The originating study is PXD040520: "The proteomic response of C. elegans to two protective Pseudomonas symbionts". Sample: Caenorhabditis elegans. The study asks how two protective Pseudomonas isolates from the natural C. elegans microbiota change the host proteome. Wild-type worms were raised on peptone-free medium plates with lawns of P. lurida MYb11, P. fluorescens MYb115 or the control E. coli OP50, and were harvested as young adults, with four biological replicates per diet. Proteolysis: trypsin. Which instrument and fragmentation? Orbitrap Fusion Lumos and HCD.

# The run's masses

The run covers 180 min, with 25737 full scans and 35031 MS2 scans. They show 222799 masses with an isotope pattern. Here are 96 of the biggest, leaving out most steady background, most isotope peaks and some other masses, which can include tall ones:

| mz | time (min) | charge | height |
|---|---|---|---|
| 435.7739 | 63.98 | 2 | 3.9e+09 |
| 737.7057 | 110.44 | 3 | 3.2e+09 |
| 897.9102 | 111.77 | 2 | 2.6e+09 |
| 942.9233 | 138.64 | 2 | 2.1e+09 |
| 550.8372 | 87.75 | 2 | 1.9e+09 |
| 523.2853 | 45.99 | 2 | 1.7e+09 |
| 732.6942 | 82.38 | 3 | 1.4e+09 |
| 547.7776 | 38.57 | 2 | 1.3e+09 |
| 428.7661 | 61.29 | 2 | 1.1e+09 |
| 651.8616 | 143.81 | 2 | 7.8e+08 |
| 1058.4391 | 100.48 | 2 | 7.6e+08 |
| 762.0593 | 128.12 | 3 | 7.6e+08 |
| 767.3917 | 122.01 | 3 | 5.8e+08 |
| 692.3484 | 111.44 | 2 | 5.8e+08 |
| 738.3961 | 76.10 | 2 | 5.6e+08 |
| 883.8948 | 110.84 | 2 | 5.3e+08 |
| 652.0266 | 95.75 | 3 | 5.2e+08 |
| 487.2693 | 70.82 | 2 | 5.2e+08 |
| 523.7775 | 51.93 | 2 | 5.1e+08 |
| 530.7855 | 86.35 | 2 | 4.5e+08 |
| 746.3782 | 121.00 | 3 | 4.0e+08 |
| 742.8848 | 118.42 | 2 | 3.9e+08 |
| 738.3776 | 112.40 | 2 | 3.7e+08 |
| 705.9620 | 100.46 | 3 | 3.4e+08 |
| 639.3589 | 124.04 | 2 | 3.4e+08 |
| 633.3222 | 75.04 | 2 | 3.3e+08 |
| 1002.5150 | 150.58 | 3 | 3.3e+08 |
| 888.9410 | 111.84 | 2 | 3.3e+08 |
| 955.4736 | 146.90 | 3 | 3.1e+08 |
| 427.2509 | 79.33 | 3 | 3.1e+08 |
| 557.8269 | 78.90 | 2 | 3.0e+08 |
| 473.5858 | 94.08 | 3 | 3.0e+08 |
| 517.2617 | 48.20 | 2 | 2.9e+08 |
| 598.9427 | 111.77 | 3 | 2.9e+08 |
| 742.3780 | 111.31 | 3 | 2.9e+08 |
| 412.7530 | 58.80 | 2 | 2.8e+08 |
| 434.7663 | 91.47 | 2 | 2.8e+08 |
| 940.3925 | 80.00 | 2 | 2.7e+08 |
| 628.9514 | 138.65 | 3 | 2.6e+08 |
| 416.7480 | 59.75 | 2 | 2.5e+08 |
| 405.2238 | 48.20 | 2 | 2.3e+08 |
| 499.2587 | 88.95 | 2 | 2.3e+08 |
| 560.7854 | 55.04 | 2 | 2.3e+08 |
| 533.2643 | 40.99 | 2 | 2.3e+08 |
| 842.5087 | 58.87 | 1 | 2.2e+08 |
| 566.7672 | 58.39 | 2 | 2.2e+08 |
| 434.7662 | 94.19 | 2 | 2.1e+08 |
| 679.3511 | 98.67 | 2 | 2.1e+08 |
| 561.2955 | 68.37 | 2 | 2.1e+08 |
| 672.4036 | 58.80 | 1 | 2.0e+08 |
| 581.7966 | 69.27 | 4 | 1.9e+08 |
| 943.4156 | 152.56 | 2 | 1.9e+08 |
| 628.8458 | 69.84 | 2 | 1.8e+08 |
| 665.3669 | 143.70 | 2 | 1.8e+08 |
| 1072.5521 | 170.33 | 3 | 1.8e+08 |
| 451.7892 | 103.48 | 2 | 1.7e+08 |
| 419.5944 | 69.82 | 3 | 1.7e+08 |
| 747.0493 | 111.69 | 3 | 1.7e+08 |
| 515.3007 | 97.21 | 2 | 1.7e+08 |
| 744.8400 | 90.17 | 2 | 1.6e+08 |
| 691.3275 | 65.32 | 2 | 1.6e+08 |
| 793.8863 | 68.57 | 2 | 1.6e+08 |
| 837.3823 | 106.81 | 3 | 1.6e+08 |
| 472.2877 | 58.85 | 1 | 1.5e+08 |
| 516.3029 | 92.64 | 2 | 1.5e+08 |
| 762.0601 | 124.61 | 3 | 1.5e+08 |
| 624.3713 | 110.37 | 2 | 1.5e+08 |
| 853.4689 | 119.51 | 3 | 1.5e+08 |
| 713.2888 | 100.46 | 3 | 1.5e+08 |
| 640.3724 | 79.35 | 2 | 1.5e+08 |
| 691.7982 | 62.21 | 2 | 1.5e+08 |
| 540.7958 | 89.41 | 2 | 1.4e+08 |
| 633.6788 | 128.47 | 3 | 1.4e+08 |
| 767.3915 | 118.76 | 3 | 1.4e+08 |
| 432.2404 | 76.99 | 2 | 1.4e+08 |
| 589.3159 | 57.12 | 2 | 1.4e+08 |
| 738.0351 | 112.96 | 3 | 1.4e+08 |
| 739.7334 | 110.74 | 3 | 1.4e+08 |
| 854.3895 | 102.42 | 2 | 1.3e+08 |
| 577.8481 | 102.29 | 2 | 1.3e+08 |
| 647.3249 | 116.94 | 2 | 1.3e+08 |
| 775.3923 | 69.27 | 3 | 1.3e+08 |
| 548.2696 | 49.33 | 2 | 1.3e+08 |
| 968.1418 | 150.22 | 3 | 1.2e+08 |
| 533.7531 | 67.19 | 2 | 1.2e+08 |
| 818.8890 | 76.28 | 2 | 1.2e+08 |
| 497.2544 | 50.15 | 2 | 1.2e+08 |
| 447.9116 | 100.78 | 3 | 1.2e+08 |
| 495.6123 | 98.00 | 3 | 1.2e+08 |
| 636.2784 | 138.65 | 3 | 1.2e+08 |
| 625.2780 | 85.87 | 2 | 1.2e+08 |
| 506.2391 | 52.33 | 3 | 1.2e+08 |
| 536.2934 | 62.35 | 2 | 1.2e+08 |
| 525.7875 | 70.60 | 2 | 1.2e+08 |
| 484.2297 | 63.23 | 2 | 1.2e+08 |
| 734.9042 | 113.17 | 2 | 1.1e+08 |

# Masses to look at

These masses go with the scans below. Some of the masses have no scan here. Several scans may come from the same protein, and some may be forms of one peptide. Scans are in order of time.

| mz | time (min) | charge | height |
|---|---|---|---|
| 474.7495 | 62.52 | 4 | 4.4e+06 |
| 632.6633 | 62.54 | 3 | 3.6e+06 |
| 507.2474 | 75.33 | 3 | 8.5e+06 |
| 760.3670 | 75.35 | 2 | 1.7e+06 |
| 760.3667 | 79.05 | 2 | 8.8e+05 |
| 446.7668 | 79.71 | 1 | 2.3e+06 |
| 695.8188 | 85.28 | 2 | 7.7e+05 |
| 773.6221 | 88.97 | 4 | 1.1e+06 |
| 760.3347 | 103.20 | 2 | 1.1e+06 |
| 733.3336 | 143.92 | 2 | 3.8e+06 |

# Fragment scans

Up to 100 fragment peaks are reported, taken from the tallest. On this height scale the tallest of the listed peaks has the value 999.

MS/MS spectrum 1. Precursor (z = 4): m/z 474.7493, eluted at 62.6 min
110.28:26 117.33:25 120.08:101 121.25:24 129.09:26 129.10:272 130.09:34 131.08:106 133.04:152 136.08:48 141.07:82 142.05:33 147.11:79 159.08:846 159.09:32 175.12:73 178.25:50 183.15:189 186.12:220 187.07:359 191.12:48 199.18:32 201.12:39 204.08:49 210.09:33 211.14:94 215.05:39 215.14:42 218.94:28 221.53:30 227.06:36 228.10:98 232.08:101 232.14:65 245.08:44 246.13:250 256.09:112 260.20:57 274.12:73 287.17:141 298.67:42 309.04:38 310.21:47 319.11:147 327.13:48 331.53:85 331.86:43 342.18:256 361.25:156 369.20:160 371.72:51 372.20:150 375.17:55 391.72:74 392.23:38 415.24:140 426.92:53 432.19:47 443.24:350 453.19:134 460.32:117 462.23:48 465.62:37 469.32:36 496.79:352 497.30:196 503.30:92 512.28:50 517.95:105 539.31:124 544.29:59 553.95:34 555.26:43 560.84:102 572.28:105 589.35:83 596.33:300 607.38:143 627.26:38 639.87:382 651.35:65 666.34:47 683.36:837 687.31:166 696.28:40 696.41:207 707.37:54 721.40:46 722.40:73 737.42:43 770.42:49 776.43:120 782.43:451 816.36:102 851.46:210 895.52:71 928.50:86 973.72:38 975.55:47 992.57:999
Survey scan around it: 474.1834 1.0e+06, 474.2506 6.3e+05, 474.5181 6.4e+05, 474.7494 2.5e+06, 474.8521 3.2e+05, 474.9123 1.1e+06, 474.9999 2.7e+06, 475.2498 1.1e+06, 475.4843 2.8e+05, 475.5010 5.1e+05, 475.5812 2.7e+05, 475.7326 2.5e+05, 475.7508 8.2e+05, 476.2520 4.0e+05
Putative IDs:
#1 DASAC[Carbamidomethyl]ITGKPIVSGGIHGR	firm
Explained peaks: 133.04 imm(C(cam)) | 159.08 a2 | 175.12 y1 | 183.15 internal-PI-CO | 186.12 internal-GK | 187.07 b2 | 204.08 internal-AC[Carbamidomethyl]-CO | 211.14 internal-PI | 215.14 internal-IT | 232.08 internal-AC[Carbamidomethyl] | 232.14 y2 | 246.13 internal-C[Carbamidomethyl]I-CO | 256.09 b3-H2O | 274.12 internal-C[Carbamidomethyl]I | 287.17 internal-TGK | 298.67 y6 2+ | 310.21 internal-PIV | 319.11 internal-SAC[Carbamidomethyl] | 327.13 b4-H2O | 331.53 y10 3+ | 342.18 y7 2+ | 369.20 y3 | 375.17 internal-C[Carbamidomethyl]IT | 391.72 y8 2+ | 426.92 y13 3+ | 432.19 internal-SAC[Carbamidomethyl]I | 496.79 y10 2+ | 517.95 y15 3+ | 539.31 y5 | 560.84 y11 2+ | 589.35 y12 2+ | 596.33 y6 | 639.87 y13 2+ | 666.34 y7-NH3 | 683.36 y7 | 696.41 y14 2+ | 776.43 y15 2+ | 782.43 y8 | 895.52 y9 | 975.55 y10-NH3 | 992.57 y10

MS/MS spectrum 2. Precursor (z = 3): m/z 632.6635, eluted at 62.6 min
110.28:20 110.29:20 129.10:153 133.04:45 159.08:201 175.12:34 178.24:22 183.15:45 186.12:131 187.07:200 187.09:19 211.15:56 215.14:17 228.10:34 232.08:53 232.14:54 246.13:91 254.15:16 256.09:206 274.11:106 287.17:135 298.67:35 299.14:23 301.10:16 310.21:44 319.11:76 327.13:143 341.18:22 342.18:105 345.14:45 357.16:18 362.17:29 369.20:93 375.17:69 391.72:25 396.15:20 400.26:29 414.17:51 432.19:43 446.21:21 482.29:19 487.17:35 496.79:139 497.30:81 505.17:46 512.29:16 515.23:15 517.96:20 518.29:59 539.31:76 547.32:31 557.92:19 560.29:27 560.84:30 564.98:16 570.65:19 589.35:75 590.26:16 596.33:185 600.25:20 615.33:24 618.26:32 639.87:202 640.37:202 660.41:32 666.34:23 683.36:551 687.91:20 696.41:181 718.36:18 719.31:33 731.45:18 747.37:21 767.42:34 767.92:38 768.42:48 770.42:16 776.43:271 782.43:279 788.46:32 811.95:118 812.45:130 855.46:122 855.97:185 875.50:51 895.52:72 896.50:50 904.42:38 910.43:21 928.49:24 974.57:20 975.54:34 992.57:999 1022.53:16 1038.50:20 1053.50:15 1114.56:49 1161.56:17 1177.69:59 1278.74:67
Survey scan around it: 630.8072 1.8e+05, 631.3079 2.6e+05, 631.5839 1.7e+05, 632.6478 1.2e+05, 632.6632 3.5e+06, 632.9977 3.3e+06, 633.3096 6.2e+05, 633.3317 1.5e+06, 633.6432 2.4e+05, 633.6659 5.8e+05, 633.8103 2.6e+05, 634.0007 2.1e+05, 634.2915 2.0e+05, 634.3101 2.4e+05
Same neutral mass as scan 1, in a different charge state and at about the same time. Shared peaks include that scan's y9, y10, y10 2+, y11 2+, y12 2+, y13 2+, y14 2+ and y15 2+.
Putative IDs:
#1 DASAC[Carbamidomethyl]ITGKPIVSGGIHGR	firm
Explained peaks: 133.04 imm(C(cam)) | 159.08 a2 | 175.12 y1 | 183.15 internal-PI-CO | 186.12 internal-GK | 187.07 b2 | 211.15 internal-PI | 215.14 internal-IT | 232.08 internal-AC[Carbamidomethyl] | 232.14 y2 | 256.09 b3-H2O | 274.11 b3 | 287.17 internal-TGK | 298.67 y6 2+ | 301.10 internal-SAC[Carbamidomethyl]-H2O | 310.21 internal-PIV | 319.11 internal-SAC[Carbamidomethyl] | 327.13 b4-H2O | 342.18 y7 2+ | 345.14 b4 | 369.20 y3 | 375.17 internal-C[Carbamidomethyl]IT | 391.72 y8 2+ | 400.26 internal-ITGK | 432.19 internal-SAC[Carbamidomethyl]I | 446.21 internal-AC[Carbamidomethyl]IT | 482.29 y4 | 487.17 b5-H2O | 496.79 y10 2+ | 505.17 b5 | 539.31 y5 | 560.84 y11 2+ | 570.65 y17 3+ | 589.35 y12 2+ | 590.26 a6 | 596.33 y6 | 600.25 b6-H2O | 618.26 b6 | 639.87 y13 2+ | 640.37 y13 2+ iso1 | 666.34 y7-NH3 | 683.36 y7 | 687.91 y14-NH3 2+ | 696.41 y14 2+ | 719.31 b7 | 767.42 y15-H2O 2+ | 767.92 y15-NH3 2+ | 768.42 y15-NH3 2+ iso1 | 776.43 y15 2+ | 782.43 y8 | 811.95 y16 2+ | 812.45 y16 2+ iso1 | 855.46 y17 2+ | 855.97 y17 2+ iso1 | 895.52 y9 | 904.42 b9 | 974.57 y10-H2O | 975.54 y10-NH3 | 992.57 y10 | 1114.56 b11 | 1177.69 y12 | 1278.74 y13

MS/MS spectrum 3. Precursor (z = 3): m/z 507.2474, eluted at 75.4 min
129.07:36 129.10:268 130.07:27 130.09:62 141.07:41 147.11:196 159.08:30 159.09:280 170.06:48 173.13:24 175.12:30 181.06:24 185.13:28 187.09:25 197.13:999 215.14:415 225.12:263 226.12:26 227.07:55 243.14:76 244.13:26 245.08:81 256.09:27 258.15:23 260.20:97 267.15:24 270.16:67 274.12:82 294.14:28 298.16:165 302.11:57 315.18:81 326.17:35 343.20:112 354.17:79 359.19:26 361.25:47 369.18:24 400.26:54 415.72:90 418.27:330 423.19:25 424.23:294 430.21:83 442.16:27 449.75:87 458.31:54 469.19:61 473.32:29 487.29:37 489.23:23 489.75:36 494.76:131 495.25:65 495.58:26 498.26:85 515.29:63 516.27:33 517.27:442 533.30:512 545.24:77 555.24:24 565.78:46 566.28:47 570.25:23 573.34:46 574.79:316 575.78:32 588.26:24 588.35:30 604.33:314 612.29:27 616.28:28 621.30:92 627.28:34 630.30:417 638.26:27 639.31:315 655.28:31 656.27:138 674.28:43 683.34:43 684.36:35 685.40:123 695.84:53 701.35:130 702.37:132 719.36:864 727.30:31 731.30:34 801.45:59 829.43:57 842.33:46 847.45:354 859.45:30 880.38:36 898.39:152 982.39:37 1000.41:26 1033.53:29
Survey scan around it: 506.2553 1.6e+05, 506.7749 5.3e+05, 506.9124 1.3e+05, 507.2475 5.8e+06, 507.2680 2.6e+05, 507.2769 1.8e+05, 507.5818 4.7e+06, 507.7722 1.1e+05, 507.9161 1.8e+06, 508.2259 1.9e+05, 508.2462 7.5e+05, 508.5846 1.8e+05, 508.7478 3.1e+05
Putative IDs:
#1 ELEDWKDAN[Deamidated]GTIK	firm
Explained peaks: 129.10 y1-H2O | 130.09 y1-NH3 | 141.07 internal-GT-H2O | 147.11 y1 | 159.08 internal-GT | 159.09 imm(W) | 215.14 a2 | 225.12 b2-H2O | 227.07 internal-ED-H2O | 243.14 b2 | 244.13 internal-KD | 245.08 internal-ED | 258.15 y5-H2O 2+ | 260.20 y2 | 267.15 y5 2+ | 274.12 internal-DW-CO | 302.11 internal-DW | 354.17 b3-H2O | 361.25 y3 | 400.26 y4-H2O | 415.72 y8-NH3 2+ | 418.27 y4 | 424.23 y8 2+ | 430.21 internal-DWK | 469.19 b4-H2O | 515.29 y5-H2O | 516.27 y5-NH3 | 517.27 y9 2+ | 533.30 y5 | 545.24 internal-DWKD | 565.78 y10-H2O 2+ | 566.28 y10-NH3 2+ | 574.79 y10 2+ | 604.33 y6 | 630.30 y11-H2O 2+ | 639.31 y11 2+ | 655.28 b5-H2O | 695.84 y12 2+ | 701.35 y7-H2O | 719.36 y7 | 847.45 y8 | 898.39 b7-H2O | 1033.53 y9

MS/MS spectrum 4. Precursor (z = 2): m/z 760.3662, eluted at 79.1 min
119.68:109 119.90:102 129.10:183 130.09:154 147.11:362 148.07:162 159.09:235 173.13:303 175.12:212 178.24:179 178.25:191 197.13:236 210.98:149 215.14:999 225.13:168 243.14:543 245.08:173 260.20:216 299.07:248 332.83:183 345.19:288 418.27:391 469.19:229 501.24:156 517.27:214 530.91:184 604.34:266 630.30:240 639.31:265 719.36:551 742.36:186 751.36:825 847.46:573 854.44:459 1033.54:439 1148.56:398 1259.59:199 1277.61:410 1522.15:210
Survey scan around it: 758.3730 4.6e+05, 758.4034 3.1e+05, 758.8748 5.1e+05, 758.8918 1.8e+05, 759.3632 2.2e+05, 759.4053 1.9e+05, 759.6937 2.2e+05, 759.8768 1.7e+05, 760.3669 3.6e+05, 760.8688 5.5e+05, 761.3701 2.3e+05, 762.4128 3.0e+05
Same neutral mass as scan 3, in a different charge state, but 4 min later. Recurring here: scan 3's y1, y2, y4, y7, y8, y9, y9 2+ and y11 2+.
Putative IDs:
#1 ELEDWKDAN[Deamidated]GTIK	firm
Explained peaks: 129.10 y1-H2O | 130.09 y1-NH3 | 147.11 y1 | 159.09 imm(W) | 215.14 a2 | 225.13 b2-H2O | 243.14 b2 | 245.08 internal-ED | 260.20 y2 | 418.27 y4 | 469.19 b4-H2O | 517.27 y9 2+ | 630.30 y11-H2O 2+ | 639.31 y11 2+ | 719.36 y7 | 751.36 prec-H2O 2+ | 847.46 y8 | 1033.54 y9 | 1148.56 y10 | 1259.59 y11-H2O | 1277.61 y11

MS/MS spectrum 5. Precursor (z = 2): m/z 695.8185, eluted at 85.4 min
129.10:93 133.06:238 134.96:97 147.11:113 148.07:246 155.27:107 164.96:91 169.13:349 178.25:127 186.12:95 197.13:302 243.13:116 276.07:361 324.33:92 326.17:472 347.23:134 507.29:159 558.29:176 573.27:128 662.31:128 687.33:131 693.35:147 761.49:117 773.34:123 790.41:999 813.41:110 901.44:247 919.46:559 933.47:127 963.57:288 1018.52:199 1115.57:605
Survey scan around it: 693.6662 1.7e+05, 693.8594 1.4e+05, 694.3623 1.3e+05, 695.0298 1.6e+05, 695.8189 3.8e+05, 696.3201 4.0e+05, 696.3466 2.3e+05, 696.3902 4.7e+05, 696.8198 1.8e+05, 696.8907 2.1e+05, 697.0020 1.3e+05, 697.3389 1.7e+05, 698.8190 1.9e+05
Putative IDs:
#1 DC[Carbamidomethyl]PVEPN[Deamidated]AAFAAK	good
Explained peaks: 129.10 y1-H2O | 147.11 y1 | 169.13 internal-PV-CO | 197.13 internal-PV | 276.07 b2 | 326.17 internal-PVE | 507.29 y5 | 558.29 y11 2+ | 573.27 internal-PN[Deamidated]AAFA | 790.41 y8 | 901.44 y9-H2O | 919.46 y9 | 1018.52 y10 | 1115.57 y11

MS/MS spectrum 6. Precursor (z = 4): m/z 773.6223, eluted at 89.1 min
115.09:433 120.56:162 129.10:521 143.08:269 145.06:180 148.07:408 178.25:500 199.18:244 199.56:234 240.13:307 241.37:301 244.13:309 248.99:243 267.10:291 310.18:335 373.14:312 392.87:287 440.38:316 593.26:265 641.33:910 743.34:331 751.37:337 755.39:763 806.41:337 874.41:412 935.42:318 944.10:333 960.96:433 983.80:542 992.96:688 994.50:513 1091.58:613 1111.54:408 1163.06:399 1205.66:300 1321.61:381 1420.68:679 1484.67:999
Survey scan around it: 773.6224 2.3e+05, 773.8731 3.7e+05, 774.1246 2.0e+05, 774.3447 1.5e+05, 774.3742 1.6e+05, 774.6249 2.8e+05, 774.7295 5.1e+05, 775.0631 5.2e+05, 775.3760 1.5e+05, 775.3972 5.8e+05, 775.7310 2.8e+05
Putative IDs:
#1 AATLDAHSQVLDEQKPM[Oxidation]EEQVNPSFYK	fair
#2 AATLDAHSQVLDEQKP[Oxidation]MEEQVNPSFYK	speculative
These differ only in where the modification sits.
Explained peaks, assuming the first: 115.09 a2 | 129.10 y1-H2O | 143.08 b2 | 244.13 b3 | 310.18 y2 | 373.14 internal-DEQ | 641.33 y5 | 755.39 y6 | 935.42 y15 2+ | 983.80 y25 3+ | 992.96 y16 2+ | 994.50 b10 | 1111.54 y9 | 1163.06 y19 2+ | 1420.68 y12-CH4SO | 1484.67 y12

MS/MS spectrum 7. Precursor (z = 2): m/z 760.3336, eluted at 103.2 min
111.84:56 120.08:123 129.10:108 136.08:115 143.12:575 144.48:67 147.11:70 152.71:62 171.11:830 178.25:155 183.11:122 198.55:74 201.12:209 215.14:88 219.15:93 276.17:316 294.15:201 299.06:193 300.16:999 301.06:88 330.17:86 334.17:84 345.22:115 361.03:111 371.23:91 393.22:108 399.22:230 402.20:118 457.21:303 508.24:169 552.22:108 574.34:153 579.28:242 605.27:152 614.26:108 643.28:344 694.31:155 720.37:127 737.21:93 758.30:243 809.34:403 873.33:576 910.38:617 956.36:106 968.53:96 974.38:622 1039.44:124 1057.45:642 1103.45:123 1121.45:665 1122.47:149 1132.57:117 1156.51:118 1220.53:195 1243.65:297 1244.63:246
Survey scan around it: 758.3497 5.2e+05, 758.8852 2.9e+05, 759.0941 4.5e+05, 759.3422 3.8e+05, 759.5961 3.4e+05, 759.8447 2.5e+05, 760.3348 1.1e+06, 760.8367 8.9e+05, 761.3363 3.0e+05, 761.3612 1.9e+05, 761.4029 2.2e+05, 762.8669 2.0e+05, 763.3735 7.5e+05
Putative IDs:
#1 GLEVFTN[Deamidated]DADYM[Oxidation]K	firm
Explained peaks: 120.08 imm(F) | 129.10 y1-H2O | 136.08 imm(Y) | 143.12 a2 | 147.11 y1 | 171.11 b2 | 294.15 y2 | 300.16 b3 | 371.23 a4 | 393.22 y3-CH4SO | 399.22 b4 | 457.21 y3 | 508.24 y4-CH4SO | 552.22 y9-H2O 2+ | 579.28 y5-CH4SO | 643.28 y5 | 694.31 y6-CH4SO | 758.30 y6 | 809.34 y7-CH4SO | 873.33 y7 | 910.38 y8-CH4SO | 956.36 y8-H2O | 974.38 y8 | 1057.45 y9-CH4SO | 1103.45 y9-H2O | 1121.45 y9 | 1156.51 y10-CH4SO | 1220.53 y10

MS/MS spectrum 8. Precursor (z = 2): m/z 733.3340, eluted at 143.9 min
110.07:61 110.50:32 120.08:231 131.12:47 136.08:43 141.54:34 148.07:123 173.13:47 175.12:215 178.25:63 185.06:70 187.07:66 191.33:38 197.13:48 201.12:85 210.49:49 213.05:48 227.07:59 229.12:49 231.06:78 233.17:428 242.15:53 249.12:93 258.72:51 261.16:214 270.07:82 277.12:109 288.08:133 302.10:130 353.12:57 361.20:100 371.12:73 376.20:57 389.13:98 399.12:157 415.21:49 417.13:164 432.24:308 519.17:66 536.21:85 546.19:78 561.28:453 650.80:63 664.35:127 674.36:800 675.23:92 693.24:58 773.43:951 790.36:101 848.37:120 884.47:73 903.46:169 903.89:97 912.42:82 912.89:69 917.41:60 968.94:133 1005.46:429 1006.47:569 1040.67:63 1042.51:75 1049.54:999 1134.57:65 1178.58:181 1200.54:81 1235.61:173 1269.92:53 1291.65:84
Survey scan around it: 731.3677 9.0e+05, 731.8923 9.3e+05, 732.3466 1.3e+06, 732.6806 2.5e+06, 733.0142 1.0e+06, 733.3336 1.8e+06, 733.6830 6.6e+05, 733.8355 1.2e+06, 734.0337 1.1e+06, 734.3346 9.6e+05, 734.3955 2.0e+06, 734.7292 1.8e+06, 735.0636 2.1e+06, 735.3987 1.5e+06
Putative IDs:
#1 DN[Deamidated]GEFEVIEAWR	firm
Explained peaks: 120.08 imm(F) | 175.12 y1 | 187.07 internal-GE | 201.12 internal-EV-CO | 213.05 b2-H2O | 229.12 internal-EV | 231.06 b2 | 249.12 internal-EF-CO | 270.07 b3-H2O | 277.12 internal-EF | 288.08 b3 | 302.10 internal-N[Deamidated]GE | 361.20 y2 | 389.13 a4 | 399.12 b4-H2O | 415.21 y3-NH3 | 417.13 b4 | 432.24 y3 | 546.19 b5-H2O | 561.28 y4 | 674.36 y5 | 675.23 b6-H2O | 693.24 b6 | 773.43 y6 | 884.47 y7-H2O | 1049.54 y8 | 1178.58 y9 | 1235.61 y10

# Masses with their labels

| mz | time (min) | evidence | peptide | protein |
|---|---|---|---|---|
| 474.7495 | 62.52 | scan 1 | DASAC[Carbamidomethyl]ITGKPIVSGGIHGR | gdh-1 |
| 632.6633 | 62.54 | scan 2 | DASAC[Carbamidomethyl]ITGKPIVSGGIHGR | gdh-1 |
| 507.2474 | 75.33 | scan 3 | ELEDWKDAN[Deamidated]GTIK | gdh-1 |
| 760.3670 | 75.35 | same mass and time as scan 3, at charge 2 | ELEDWKDAN[Deamidated]GTIK | gdh-1 |
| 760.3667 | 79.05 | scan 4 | ELEDWKDAN[Deamidated]GTIK | gdh-1 |
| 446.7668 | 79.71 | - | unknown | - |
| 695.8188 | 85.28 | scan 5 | DC[Carbamidomethyl]PVEPN[Deamidated]AAFAAK | gdh-1 |
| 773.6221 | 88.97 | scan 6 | AATLDAHSQVLDEQKPM[Oxidation]EEQVNPSFYK (site uncertain) | gdh-1 |
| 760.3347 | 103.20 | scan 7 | GLEVFTN[Deamidated]DADYM[Oxidation]K | gdh-1 |
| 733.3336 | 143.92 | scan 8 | DN[Deamidated]GEFEVIEAWR | gdh-1 |

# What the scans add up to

- Scans 1, 2, 3, 4, 5, 6, 7 and 8: 6 peptides of Glutamate dehydrogenase (gdh-1, Q23621). These scans cover residues 19-45, 103-114, 228-246, 257-269, 325-337 and 462-474 of its 536 residues.